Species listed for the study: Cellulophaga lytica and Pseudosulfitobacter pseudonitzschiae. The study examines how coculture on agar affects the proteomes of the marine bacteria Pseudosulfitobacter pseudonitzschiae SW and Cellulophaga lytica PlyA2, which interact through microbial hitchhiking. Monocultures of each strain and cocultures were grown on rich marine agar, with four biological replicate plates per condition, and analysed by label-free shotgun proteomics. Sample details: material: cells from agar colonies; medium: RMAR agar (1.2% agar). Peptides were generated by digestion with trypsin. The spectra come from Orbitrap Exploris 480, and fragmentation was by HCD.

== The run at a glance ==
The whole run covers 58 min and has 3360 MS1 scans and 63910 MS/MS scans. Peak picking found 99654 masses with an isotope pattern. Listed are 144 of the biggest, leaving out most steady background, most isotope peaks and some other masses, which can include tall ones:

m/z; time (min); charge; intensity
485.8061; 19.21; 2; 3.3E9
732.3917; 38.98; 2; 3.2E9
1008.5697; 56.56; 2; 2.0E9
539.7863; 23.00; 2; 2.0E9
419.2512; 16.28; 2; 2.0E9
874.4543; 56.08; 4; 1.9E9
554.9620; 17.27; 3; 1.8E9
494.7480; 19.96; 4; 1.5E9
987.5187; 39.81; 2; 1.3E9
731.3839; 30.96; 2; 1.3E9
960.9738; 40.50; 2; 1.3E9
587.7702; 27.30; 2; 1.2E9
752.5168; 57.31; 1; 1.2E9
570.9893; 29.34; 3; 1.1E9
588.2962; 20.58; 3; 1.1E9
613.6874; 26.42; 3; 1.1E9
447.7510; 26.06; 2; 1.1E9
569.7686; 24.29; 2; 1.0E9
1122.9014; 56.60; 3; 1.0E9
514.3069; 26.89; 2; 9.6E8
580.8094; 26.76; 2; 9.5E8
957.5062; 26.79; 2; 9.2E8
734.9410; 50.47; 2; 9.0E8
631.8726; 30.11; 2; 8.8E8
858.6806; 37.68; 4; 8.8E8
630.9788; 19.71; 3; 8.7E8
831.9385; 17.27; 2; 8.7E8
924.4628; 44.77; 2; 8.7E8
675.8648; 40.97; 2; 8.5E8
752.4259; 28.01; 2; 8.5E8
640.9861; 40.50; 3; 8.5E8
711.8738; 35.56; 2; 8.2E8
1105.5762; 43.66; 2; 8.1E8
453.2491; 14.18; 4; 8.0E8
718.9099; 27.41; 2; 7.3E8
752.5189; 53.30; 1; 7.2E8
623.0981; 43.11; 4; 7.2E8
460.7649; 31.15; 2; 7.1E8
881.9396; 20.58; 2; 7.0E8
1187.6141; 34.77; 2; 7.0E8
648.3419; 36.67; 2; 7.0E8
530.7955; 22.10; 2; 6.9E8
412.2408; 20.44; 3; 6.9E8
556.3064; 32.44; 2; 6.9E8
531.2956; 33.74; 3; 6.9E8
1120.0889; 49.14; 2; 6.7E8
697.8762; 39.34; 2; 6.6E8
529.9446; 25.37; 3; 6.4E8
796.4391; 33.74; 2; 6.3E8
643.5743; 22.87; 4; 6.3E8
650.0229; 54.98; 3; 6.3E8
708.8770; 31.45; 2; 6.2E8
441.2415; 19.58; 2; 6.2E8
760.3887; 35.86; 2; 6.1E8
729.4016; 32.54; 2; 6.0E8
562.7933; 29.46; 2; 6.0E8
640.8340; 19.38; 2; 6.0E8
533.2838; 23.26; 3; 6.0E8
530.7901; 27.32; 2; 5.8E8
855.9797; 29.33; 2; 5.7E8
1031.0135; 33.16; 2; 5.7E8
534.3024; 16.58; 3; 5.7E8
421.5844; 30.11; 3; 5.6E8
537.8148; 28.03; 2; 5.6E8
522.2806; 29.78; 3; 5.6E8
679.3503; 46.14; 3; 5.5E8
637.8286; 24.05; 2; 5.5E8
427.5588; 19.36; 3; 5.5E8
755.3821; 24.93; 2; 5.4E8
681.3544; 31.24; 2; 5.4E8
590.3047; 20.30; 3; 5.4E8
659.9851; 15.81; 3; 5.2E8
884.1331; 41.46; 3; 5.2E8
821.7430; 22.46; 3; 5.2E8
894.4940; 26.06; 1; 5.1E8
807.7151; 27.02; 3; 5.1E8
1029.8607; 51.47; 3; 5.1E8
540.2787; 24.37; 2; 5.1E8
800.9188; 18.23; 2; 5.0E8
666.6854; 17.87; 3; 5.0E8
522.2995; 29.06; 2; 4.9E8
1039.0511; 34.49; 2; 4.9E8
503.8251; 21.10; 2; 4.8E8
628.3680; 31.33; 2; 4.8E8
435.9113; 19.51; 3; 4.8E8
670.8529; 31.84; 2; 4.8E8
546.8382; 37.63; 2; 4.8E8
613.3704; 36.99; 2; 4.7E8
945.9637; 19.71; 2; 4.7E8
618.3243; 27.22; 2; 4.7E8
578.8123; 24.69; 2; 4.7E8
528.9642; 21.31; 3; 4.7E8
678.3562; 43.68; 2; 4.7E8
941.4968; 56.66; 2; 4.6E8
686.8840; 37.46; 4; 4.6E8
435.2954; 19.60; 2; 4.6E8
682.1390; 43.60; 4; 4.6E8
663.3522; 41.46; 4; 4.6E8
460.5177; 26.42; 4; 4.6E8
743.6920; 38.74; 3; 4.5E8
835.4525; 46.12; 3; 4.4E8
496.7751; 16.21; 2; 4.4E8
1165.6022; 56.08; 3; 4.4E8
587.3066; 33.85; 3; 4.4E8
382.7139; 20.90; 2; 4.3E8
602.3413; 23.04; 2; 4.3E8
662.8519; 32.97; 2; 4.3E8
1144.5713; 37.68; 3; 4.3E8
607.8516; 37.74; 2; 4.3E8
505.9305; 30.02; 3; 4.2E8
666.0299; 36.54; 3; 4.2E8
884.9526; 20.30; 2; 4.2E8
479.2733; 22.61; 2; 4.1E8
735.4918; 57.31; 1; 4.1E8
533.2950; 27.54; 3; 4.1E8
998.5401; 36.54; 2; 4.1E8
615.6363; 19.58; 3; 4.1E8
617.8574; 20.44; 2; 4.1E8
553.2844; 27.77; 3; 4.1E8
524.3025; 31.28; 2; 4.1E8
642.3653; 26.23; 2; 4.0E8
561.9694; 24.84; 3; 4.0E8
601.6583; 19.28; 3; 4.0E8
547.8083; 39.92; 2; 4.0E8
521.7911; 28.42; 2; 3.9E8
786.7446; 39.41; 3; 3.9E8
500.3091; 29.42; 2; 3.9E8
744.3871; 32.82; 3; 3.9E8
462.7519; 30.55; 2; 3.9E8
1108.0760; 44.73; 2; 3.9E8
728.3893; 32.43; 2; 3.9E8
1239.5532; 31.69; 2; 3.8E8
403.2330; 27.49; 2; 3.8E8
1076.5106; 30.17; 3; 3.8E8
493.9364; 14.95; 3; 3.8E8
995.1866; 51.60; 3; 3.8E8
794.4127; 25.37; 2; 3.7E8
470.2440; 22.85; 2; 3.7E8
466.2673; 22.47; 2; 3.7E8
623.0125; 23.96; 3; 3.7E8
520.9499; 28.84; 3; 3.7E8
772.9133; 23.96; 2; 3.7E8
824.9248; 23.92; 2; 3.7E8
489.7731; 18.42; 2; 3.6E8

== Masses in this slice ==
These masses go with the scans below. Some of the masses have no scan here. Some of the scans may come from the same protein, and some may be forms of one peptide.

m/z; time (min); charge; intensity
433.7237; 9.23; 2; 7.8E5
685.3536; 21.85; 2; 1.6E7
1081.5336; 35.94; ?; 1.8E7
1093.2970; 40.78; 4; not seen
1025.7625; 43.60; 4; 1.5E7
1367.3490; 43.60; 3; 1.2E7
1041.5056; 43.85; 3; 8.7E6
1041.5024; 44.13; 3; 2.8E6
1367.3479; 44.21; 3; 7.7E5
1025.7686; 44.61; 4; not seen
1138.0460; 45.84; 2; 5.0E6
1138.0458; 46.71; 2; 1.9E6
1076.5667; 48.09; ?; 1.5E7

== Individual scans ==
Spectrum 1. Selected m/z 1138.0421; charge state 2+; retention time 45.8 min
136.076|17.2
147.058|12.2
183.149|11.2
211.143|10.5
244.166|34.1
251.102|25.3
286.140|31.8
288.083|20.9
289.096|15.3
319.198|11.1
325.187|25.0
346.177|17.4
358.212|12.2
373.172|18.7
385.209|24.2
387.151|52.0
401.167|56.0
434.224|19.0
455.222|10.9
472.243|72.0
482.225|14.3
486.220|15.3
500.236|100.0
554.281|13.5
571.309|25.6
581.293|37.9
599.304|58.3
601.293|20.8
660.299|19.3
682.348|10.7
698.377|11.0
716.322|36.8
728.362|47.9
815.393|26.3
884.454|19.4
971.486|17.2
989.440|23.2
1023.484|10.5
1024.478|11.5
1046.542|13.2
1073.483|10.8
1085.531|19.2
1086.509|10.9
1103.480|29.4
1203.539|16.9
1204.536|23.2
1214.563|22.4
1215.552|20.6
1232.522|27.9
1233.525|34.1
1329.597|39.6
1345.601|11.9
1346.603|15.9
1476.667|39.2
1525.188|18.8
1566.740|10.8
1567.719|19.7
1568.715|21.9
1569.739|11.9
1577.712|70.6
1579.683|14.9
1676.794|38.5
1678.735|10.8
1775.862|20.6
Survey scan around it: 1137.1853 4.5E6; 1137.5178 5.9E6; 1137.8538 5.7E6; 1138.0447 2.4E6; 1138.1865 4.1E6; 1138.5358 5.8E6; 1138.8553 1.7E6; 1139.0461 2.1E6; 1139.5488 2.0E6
Candidate peptides:
1) VDDGIVVTFDENSGVFFDTAK, probability 99%
Source protein: OmpA/MotB domain protein (Celly_1728, F0RBD0)
Marked peaks:
y3: 319.198
y4: 434.224
y5: 581.293
y6: 728.362
y8: 884.454
y9: 971.486
y10: 1085.531
y11: 1214.563
y12: 1329.597
y13: 1476.667
y14: 1577.712
y15: 1676.794
y16: 1775.862
b4: 387.151
b5: 500.236
b6: 599.304
b7: 698.377
b5-H2O: 482.225
a5: 472.243
a6: 571.309
DGI internal: 286.140
DDG internal: 288.083
DGIV internal: 385.209
DDGI internal: 401.167

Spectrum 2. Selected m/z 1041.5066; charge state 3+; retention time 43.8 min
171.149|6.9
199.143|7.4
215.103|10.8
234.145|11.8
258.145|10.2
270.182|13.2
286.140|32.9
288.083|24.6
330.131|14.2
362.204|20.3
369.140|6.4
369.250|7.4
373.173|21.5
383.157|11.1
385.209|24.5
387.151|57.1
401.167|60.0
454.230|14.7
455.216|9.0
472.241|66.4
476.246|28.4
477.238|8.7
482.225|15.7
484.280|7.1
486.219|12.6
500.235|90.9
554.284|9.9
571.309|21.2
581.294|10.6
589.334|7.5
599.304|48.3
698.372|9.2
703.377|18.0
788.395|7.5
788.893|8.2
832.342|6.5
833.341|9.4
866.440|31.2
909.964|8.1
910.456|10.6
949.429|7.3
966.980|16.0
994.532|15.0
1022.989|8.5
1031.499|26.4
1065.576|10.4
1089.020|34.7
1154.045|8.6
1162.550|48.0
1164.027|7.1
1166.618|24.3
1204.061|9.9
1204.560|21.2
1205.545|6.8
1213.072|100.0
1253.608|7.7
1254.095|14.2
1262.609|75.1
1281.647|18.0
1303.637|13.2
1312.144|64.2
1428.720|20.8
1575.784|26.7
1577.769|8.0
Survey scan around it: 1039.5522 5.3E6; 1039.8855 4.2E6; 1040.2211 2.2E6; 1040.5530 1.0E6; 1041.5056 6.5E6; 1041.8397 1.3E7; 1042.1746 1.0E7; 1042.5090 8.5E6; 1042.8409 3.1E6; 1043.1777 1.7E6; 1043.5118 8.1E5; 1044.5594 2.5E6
Against scan 1, the neutral mass is about 847.43 Da heavier. Recurring here: that scan's b4, b5, b6 and b7. Moved by the same mass: scan 1's y3 to 1166.618 (y11 here), y4 to 1281.647 (y12 here), y5 to 1428.720 (y13 here), y6 to 1575.784 (y14 here).
Candidate peptides:
1) VDDGIVVTFDENSGVFFDTAKYNINGASK, probability 99%
Source protein: OmpA/MotB domain protein (Celly_1728, F0RBD0)
Marked peaks:
y2: 234.145
y4: 362.204
y5: 476.246
y6: 589.334
y7: 703.377
y8: 866.440
y9: 994.532
y10: 1065.576
y11: 1166.618
y12: 1281.647
y13: 1428.720
y14: 1575.784
y14++: 788.395
y17++: 909.964
y18++: 966.980
y19++: 1031.499
y20++: 1089.020
y21++: 1162.550
y22++: 1213.072
y23++: 1262.609
y24++: 1312.144
b2: 215.103
b3: 330.131
b4: 387.151
b5: 500.235
b6: 599.304
b7: 698.372
y19-NH3++: 1022.989
y21-NH3++: 1154.045
y22-H2O++: 1204.061
y22-NH3++: 1204.560
y23-H2O++: 1253.608
y23-NH3++: 1254.095
y24-NH3++: 1303.637
b4-H2O: 369.140
b5-H2O: 482.225
b6-H2O: 581.294
a5: 472.241
a6: 571.309
VV-CO internal: 171.149
VV internal: 199.143
GIV internal: 270.182
DGI internal: 286.140
DDG internal: 288.083
GIVV internal: 369.250
DGIV internal: 385.209
DDGI internal: 401.167
y14++ 13C: 788.893

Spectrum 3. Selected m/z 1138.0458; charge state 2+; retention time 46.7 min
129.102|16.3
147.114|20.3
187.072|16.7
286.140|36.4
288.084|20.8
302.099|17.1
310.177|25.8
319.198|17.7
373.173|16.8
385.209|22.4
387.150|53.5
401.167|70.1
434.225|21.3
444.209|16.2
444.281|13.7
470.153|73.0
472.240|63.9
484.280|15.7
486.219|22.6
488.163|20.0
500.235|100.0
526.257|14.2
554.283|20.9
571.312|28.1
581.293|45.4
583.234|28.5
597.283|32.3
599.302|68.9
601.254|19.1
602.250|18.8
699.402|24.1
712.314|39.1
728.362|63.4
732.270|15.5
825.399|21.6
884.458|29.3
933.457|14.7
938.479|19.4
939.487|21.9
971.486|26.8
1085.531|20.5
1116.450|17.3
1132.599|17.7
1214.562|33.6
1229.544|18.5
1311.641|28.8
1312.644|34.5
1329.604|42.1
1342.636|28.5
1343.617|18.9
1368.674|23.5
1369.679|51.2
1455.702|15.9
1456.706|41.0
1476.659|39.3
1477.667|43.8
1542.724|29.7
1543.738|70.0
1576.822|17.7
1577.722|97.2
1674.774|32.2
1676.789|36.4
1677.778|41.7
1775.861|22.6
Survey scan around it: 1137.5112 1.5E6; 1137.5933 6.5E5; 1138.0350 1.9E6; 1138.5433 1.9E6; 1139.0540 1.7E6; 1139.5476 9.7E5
Same precursor as scan 1. Recurring here: that scan's y9, y10, y11, y12, y13, y14, y15 and y16.
Candidate peptides:
1) VDDGIVVTFDENSGVFFDTAK, probability 99%
Source protein: OmpA/MotB domain protein (Celly_1728, F0RBD0)
Marked peaks:
y1: 147.114
y3: 319.198
y4: 434.225
y5: 581.293
y6: 728.362
y8: 884.458
y9: 971.486
y10: 1085.531
y11: 1214.562
y12: 1329.604
y13: 1476.659
y14: 1577.722
y15: 1676.789
y16: 1775.861
b4: 387.150
b5: 500.235
b6: 599.302
y1-H2O: 129.102
b16-NH3: 1677.778
a5: 472.240
a6: 571.312
DGI internal: 286.140
DDG internal: 288.084
DGIV internal: 385.209
DDGI internal: 401.167
y13 13C: 1477.667
Further peaks fit a co-eluting peptide: EGGEDLMSSGPFELLDATDYK [z=2] - b2 187.072, y2 310.177, b5 488.163, y6 712.314, y7 825.399, y8 938.479, y11 1311.641, y12 1368.674, y13 1455.702

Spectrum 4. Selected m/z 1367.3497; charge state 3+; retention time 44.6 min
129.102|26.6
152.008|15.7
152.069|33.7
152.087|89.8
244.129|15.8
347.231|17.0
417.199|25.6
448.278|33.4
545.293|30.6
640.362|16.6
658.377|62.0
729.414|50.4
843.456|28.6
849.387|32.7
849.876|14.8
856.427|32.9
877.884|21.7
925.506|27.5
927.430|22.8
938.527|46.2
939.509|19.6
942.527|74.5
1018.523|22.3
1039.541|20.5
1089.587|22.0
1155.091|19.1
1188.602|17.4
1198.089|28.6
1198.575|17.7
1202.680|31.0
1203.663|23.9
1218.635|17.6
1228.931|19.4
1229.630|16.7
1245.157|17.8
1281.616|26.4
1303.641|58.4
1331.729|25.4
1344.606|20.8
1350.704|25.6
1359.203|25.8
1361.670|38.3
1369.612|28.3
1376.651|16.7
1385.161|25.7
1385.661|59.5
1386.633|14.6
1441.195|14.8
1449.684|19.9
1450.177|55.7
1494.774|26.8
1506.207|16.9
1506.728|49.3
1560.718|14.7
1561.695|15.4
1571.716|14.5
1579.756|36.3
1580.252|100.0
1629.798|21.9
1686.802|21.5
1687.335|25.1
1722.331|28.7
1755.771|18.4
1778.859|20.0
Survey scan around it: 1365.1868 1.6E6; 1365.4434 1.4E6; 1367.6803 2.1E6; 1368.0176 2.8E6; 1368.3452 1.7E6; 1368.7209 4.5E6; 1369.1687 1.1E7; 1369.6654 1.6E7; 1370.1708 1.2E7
Candidate peptides:
1) TSLDKLANVFIEYPDTNILVVGHTDSSGAADYNMTLSK, probability 90%
Source protein: OmpA/MotB domain protein (Celly_1728, F0RBD0)
Marked peaks:
y3: 347.231
y4: 448.278
y7: 856.427
y13: 1344.606
y16++: 849.387
y17++: 877.884
y18++: 927.430
y25++: 1303.641
y26++: 1385.161
y27++: 1449.684
y28++: 1506.207
y29++: 1579.756
b4: 417.199
b5: 545.293
b6: 658.377
b7: 729.414
b8: 843.456
b9: 942.527
b10: 1089.587
b11: 1202.680
b12: 1331.729
b13: 1494.774
y1-H2O: 129.102
y26-NH3++: 1376.651
b6-H2O: 640.362
b9-NH3: 925.506
parent-NH3+++: 1361.670
DK internal: 244.129
y26++ 13C: 1385.661
y27++ 13C: 1450.177
y29++ 13C: 1580.252

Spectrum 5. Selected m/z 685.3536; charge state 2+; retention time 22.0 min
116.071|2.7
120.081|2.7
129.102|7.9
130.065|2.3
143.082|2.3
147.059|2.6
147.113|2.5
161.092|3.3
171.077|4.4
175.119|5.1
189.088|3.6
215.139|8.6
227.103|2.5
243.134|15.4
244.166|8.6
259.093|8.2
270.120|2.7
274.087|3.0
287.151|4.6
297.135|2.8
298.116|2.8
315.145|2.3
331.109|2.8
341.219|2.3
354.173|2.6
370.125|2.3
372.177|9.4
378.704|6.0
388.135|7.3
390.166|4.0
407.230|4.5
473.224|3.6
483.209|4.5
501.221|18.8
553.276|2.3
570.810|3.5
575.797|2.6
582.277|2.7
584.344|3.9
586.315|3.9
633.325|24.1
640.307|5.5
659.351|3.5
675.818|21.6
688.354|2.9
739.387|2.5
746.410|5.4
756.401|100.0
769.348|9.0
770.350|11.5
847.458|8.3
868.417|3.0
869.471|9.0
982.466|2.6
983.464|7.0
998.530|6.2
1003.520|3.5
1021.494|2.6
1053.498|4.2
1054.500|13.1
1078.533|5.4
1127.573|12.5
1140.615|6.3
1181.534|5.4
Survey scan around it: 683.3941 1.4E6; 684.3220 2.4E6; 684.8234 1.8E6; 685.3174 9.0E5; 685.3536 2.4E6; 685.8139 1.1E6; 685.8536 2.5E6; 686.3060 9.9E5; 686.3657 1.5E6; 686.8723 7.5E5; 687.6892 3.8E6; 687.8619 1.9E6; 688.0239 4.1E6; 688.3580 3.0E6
Candidate peptides:
1) IEEEIPGAQVER, probability 99%
Source protein: OmpA/MotB domain protein (Celly_1728, F0RBD0)
Marked peaks:
y1: 175.119
y6: 659.351
y7: 756.401
y7++: 378.704
y9: 998.530
y10: 1127.573
b2: 243.134
b3: 372.177
b4: 501.221
b4-H2O: 483.209
a2: 215.139
a4: 473.224
EE internal: 259.093
EEE-H2O internal: 370.125
EEE internal: 388.135
Further peaks fit a co-eluting peptide: QWANVESSYQR [z=2] - b2 315.145, y4 553.276, y5 640.307, y6 769.348, y7 868.417, y8 982.466, y9 1053.498

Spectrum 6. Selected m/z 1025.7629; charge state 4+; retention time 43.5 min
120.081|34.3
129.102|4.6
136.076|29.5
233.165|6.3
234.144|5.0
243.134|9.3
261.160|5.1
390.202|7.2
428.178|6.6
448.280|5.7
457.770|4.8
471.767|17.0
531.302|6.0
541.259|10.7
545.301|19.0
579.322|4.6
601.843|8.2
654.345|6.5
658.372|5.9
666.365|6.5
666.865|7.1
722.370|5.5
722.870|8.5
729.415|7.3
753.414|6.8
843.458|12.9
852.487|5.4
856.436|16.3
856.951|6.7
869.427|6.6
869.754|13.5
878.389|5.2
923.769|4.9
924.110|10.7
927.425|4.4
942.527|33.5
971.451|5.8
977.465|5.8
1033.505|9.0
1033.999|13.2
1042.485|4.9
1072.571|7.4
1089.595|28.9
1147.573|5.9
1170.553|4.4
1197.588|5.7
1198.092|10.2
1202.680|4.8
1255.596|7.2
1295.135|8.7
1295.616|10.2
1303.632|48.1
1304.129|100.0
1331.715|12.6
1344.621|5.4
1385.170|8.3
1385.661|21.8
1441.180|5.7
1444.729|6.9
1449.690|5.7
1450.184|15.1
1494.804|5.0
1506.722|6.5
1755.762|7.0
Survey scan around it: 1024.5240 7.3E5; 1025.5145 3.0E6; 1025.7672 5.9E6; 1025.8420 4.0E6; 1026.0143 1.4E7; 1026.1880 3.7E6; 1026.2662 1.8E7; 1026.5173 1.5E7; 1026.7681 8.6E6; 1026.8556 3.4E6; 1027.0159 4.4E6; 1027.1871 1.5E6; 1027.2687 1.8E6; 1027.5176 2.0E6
Same neutral mass as scan 4, at another charge. Recurring here: scan 4's b13, y4, y7, y13, y18++, y25++, y26++ and y27++.
Candidate peptides:
1) TSLDKLANVFIEYPDTNILVVGHTDSSGAADYNMTLSK, probability 99%
Source protein: OmpA/MotB domain protein (Celly_1728, F0RBD0)
Marked peaks:
y2: 234.144
y4: 448.280
y5: 579.322
y7: 856.436
y8: 971.451
y9: 1042.485
y11: 1170.553
y13: 1344.621
y18++: 927.425
y20++: 1033.505
y23++: 1197.588
y25++: 1303.632
y25+++: 869.427
y26++: 1385.170
y26+++: 923.769
y27++: 1449.690
b5: 545.301
b6: 658.372
b7: 729.415
b8: 843.458
b9: 942.527
b9++: 471.767
b10: 1089.595
b11: 1202.680
b11++: 601.843
b12: 1331.715
b12++: 666.365
b13: 1494.804
y1-H2O: 129.102
y25-NH3++: 1295.135
y27-NH3++: 1441.180
b10-NH3: 1072.571
FI-CO internal: 233.165
IE internal: 243.134
FI internal: 261.160
FIE internal: 390.202
PDTN internal: 428.178
PDTNI internal: 541.259
PDTNIL internal: 654.345
Imm-F: 120.081
Imm-Y: 136.076
b12++ 13C: 666.865
y25+++ 13C: 869.754
y26+++ 13C: 924.110
y20++ 13C: 1033.999
y23++ 13C: 1198.092
y25++ 13C: 1304.129
y26++ 13C: 1385.661
y27++ 13C: 1450.184

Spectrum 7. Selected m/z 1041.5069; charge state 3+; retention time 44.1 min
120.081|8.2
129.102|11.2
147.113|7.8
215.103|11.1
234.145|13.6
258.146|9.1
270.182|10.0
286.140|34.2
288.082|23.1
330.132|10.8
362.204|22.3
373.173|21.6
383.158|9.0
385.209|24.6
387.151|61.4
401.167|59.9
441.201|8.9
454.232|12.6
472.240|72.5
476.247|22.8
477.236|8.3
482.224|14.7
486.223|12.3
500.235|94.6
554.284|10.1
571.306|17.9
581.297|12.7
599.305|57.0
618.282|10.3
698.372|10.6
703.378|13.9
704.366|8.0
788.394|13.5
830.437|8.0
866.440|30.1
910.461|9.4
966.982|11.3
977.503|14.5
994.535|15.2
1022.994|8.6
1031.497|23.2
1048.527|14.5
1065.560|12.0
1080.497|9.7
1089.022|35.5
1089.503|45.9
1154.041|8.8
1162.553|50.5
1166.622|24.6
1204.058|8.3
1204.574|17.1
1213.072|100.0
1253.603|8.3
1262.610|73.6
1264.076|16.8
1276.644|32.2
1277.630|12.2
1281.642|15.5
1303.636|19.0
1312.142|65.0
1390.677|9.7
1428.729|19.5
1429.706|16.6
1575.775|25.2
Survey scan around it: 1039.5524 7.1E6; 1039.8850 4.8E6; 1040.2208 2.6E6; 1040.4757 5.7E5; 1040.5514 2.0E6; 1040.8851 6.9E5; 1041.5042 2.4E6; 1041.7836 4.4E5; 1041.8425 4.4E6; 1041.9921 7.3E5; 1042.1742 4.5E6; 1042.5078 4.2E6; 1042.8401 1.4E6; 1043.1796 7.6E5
The same precursor as scan 2 and at about the same time. Shared peaks include scan 2's y14++, y18++, y19++, y20++, y21++, y22++, y23++ and y24++.
Candidate peptides:
1) VDDGIVVTFDENSGVFFDTAKYNINGASK, probability 99%
Source protein: OmpA/MotB domain protein (Celly_1728, F0RBD0)
Marked peaks:
y1: 147.113
y2: 234.145
y4: 362.204
y5: 476.247
y7: 703.378
y8: 866.440
y9: 994.535
y10: 1065.560
y11: 1166.622
y12: 1281.642
y13: 1428.729
y14: 1575.775
y14++: 788.394
y18++: 966.982
y19++: 1031.497
y20++: 1089.022
y21++: 1162.553
y22++: 1213.072
y23++: 1262.610
y24++: 1312.142
b2: 215.103
b3: 330.132
b4: 387.151
b5: 500.235
b6: 599.305
b7: 698.372
y1-H2O: 129.102
y9-NH3: 977.503
y19-NH3++: 1022.994
y20-NH3++: 1080.497
y21-NH3++: 1154.041
y22-H2O++: 1204.058
y22-NH3++: 1204.574
y23-H2O++: 1253.603
y24-NH3++: 1303.636
b5-H2O: 482.224
b6-H2O: 581.297
a5: 472.240
a6: 571.306
GIV internal: 270.182
DGI internal: 286.140
DDG internal: 288.082
DGIV internal: 385.209
DDGI internal: 401.167
Imm-F: 120.081

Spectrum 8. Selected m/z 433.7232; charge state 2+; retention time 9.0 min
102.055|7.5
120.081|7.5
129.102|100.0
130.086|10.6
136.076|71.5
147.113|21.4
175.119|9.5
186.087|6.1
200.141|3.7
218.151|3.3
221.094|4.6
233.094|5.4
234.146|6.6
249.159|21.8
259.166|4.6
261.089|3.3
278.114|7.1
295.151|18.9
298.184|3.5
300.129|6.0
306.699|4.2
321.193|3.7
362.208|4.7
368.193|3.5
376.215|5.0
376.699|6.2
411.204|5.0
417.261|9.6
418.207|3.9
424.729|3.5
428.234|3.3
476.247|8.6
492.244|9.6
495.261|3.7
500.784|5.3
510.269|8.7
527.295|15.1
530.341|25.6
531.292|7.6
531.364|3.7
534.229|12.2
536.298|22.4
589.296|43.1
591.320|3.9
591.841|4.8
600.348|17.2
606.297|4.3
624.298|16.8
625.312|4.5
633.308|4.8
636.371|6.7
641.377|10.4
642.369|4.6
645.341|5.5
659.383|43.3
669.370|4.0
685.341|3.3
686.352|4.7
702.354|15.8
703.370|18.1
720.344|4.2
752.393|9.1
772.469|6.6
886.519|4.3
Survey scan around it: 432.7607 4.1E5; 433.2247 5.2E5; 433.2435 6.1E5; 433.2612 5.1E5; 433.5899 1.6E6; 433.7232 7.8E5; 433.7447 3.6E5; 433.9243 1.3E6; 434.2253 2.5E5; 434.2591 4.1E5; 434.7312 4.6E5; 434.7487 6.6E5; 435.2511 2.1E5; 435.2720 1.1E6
Compared with scan 2, the neutral mass is about 2256.07 Da lighter. The peaks in common include scan 2's y2, y4, y5 and y7.
Candidate peptides:
1) YNINGASK, probability 99%
Source protein: OmpA/MotB domain protein (Celly_1728, F0RBD0)
Marked peaks:
y1: 147.113
y2: 234.146
y4: 362.208
y5: 476.247
y7: 703.370
b2: 278.114
b6: 633.308
b7: 720.344
y1-H2O: 129.102
y1-NH3: 130.086
y7-NH3: 686.352
b2-NH3: 261.089
Imm-Y: 136.076
Further peaks fit a co-eluting peptide: VKANNIELNRK [z=3] - y3 417.261, b5 527.295, y4 530.341, y5 659.383, y6 772.469, y7 886.519

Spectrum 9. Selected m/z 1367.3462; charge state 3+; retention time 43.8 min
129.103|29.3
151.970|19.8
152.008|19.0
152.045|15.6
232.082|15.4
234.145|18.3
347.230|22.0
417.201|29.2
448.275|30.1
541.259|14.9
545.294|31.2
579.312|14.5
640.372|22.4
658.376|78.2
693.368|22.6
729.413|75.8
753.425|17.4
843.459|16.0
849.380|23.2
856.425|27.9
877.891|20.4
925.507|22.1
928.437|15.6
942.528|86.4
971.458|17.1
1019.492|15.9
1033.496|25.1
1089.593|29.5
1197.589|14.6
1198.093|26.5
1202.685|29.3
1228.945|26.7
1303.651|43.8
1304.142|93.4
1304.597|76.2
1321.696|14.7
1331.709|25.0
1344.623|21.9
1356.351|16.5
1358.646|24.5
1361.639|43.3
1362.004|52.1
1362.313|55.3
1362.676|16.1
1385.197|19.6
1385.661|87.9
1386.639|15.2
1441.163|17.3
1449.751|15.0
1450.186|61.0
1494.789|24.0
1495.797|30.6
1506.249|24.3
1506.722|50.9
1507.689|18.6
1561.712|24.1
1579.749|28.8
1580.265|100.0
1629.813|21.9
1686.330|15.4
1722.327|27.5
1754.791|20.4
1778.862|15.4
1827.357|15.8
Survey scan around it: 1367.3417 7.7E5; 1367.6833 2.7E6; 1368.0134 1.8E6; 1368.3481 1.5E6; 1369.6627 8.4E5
Same neutral mass as scan 6, in a different charge state and at about the same time. The peaks in common include that scan's y2, y4, y5, y7, y8, y13, y20++ and y23++.
Candidate peptides:
1) TSLDKLANVFIEYPDTNILVVGHTDSSGAADYNMTLSK, probability 99%
Source protein: OmpA/MotB domain protein (Celly_1728, F0RBD0)
Marked peaks:
y2: 234.145
y3: 347.230
y4: 448.275
y5: 579.312
y6: 693.368
y7: 856.425
y8: 971.458
y13: 1344.623
y16++: 849.380
y17: 1754.791
y17++: 877.891
y20++: 1033.496
y23++: 1197.589
y29++: 1579.749
y31++: 1686.330
b4: 417.201
b5: 545.294
b6: 658.376
b7: 729.413
b8: 843.459
b9: 942.528
b10: 1089.593
b11: 1202.685
b12: 1331.709
b13: 1494.789
y1-H2O: 129.103
y27-NH3++: 1441.163
b6-H2O: 640.372
b9-NH3: 925.507
y23++ 13C: 1198.093
b13 13C: 1495.797

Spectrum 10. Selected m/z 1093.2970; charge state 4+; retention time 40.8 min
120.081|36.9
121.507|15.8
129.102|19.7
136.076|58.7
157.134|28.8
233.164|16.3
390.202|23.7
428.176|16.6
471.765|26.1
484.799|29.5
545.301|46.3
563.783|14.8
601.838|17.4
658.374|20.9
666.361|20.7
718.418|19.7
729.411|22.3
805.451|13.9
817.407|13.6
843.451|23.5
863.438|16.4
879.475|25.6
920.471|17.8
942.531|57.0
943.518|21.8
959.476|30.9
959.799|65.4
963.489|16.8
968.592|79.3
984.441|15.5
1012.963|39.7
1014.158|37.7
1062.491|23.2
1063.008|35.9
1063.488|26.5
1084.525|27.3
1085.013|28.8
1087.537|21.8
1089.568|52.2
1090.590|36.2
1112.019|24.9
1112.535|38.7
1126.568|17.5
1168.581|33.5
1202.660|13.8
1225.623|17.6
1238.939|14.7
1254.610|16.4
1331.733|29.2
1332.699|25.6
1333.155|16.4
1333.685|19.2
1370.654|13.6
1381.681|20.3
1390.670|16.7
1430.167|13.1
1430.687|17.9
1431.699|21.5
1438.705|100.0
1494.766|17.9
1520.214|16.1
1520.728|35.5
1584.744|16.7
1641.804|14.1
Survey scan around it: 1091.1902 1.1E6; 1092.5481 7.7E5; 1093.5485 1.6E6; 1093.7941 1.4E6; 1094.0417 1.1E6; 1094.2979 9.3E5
Against scan 4, this peptide measures about 270.13 Da heavier. Shared peaks include scan 4's b5, b6, b7, b8, b9, b11, b12 and b13. Shifted by that mass, divided by the ion's charge: that scan's y4 to 718.418 (y6 here), y7 to 1126.568 (y9 here), y16++ to 984.441 (y18++ here), y17++ to 1012.963 (y19++ here), y18++ to 1062.491 (y20++ here).
Candidate peptides:
1) TSLDKLANVFIEYPDTNILVVGHTDSSGAADYNMTLSKNR, probability 90%
Source protein: OmpA/MotB domain protein (Celly_1728, F0RBD0)
Marked peaks:
y6: 718.418
y8: 963.489
y9: 1126.568
y9++: 563.783
y18++: 984.441
y19++: 1012.963
y20++: 1062.491
y21++: 1112.019
y22++: 1168.581
y27++: 1438.705
y27+++: 959.476
y28++: 1520.214
y29++: 1584.744
b5: 545.301
b6: 658.374
b7: 729.411
b8: 843.451
b9: 942.531
b9++: 471.765
b11: 1202.660
b11++: 601.838
b12: 1331.733
b12++: 666.361
b13: 1494.766
y26-NH3++: 1381.681
y27-NH3++: 1430.167
FIE internal: 390.202
PDTN internal: 428.176
Imm-F: 120.081
Imm-Y: 136.076
y28++ 13C: 1520.728

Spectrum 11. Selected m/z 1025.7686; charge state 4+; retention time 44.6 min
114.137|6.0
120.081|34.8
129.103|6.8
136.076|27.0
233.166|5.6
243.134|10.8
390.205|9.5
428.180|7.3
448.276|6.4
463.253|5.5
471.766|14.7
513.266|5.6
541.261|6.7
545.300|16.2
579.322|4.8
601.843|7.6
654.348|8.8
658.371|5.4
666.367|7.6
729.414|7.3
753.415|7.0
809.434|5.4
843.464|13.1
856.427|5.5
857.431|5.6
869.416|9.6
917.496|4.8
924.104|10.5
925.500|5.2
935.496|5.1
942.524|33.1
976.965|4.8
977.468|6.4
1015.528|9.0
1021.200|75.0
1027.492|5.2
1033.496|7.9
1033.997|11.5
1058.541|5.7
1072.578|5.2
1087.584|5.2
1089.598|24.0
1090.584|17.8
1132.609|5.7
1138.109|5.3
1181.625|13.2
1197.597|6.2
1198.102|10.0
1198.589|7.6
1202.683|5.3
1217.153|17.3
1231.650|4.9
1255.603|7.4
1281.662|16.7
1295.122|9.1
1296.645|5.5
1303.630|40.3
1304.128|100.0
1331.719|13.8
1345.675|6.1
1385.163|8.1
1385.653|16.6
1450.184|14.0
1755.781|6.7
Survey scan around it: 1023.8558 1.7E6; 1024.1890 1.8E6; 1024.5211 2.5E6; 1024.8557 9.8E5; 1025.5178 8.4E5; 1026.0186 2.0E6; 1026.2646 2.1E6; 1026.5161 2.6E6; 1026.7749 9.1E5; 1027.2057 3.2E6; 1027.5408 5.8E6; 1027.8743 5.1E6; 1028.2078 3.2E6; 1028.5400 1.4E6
Same neutral mass as scan 4, at another charge and at about the same time. Shared peaks include that scan's b9, b10, b11, b12, y4, y7, y25++ and y26++.
Candidate peptides:
1) TSLDKLANVFIEYPDTNILVVGHTDSSGAADYNMTLSK, probability 90%
Source protein: OmpA/MotB domain protein (Celly_1728, F0RBD0)
Marked peaks:
y4: 448.276
y5: 579.322
y7: 856.427
y19++: 976.965
y20++: 1033.496
y23++: 1197.597
y25++: 1303.630
y25+++: 869.416
y26++: 1385.163
b5: 545.300
b6: 658.371
b7: 729.414
b8: 843.464
b9: 942.524
b9++: 471.766
b10: 1089.598
b11: 1202.683
b11++: 601.843
b12: 1331.719
b12++: 666.367
y1-H2O: 129.103
y25-NH3++: 1295.122
b9-NH3: 925.500
b9-NH3++: 463.253
b10-NH3: 1072.578
IE internal: 243.134
FIE internal: 390.205
PDTN internal: 428.180
PDTNI internal: 541.261
PDTNIL internal: 654.348
Imm-F: 120.081
Imm-Y: 136.076
y7 13C: 857.431
y19++ 13C: 977.468
y20++ 13C: 1033.997
y23++ 13C: 1198.102
y25++ 13C: 1304.128
y26++ 13C: 1385.653

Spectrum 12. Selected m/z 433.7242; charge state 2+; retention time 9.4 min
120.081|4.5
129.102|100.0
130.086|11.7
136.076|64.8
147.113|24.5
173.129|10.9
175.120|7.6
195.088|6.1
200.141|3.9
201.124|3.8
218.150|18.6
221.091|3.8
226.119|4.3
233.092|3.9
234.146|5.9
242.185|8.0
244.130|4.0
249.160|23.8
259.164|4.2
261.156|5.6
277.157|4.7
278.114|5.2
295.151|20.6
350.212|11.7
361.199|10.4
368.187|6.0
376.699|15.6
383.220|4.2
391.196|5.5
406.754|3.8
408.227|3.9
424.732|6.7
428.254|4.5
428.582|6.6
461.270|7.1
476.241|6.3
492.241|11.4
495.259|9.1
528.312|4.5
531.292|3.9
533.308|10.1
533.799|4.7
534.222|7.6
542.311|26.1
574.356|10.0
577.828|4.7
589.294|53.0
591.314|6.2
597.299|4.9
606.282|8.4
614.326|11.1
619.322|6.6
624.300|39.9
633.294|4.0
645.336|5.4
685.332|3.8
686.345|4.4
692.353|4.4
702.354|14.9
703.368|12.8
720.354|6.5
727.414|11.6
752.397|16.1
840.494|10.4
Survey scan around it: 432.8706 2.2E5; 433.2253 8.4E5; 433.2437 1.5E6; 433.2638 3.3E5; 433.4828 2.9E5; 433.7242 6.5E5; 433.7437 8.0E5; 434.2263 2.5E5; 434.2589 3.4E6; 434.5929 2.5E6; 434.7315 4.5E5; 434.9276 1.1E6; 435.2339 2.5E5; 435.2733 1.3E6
Same precursor as scan 8 and at about the same time. The peaks in common include scan 8's b2, b6, y1, y2, y5 and y7.
Candidate peptides:
1) YNINGASK, probability 80%
2) YNEKANK, probability 15%
Another sequence also explains some of the peaks.
Source protein: OmpA/MotB domain protein (Celly_1728, F0RBD0), if the peptide is right
Marked peaks under the best match:
y1: 147.113
y2: 234.146
y5: 476.241
y7: 703.368
b2: 278.114
b3: 391.196
b6: 633.294
y1-H2O: 129.102
y1-NH3: 130.086
y7-NH3: 686.345
Imm-Y: 136.076

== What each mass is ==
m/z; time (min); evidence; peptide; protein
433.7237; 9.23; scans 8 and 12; YNINGASK; OmpA/MotB domain protein (F0RBD0)
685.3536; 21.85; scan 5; IEEEIPGAQVER; OmpA/MotB domain protein (F0RBD0)
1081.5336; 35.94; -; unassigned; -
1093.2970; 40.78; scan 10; TSLDKLANVFIEYPDTNILVVGHTDSSGAADYNMTLSKNR; OmpA/MotB domain protein (F0RBD0)
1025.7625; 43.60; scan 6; TSLDKLANVFIEYPDTNILVVGHTDSSGAADYNMTLSK; OmpA/MotB domain protein (F0RBD0)
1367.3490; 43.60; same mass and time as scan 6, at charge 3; TSLDKLANVFIEYPDTNILVVGHTDSSGAADYNMTLSK; OmpA/MotB domain protein (F0RBD0)
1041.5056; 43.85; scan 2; VDDGIVVTFDENSGVFFDTAKYNINGASK; OmpA/MotB domain protein (F0RBD0)
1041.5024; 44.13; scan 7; VDDGIVVTFDENSGVFFDTAKYNINGASK; OmpA/MotB domain protein (F0RBD0)
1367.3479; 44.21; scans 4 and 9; TSLDKLANVFIEYPDTNILVVGHTDSSGAADYNMTLSK; OmpA/MotB domain protein (F0RBD0)
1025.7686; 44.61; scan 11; TSLDKLANVFIEYPDTNILVVGHTDSSGAADYNMTLSK; OmpA/MotB domain protein (F0RBD0)
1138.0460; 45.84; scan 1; VDDGIVVTFDENSGVFFDTAK; OmpA/MotB domain protein (F0RBD0)
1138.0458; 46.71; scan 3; VDDGIVVTFDENSGVFFDTAK; OmpA/MotB domain protein (F0RBD0)
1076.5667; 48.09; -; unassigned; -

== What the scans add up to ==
- Scans 1, 2, 3, 4, 5, 6, 7, 8, 9, 10 and 11: 6 peptides of OmpA/MotB domain protein (Celly_1728, F0RBD0). These scans cover residues 90-170 of its 235 residues. Scan 12 may belong here too.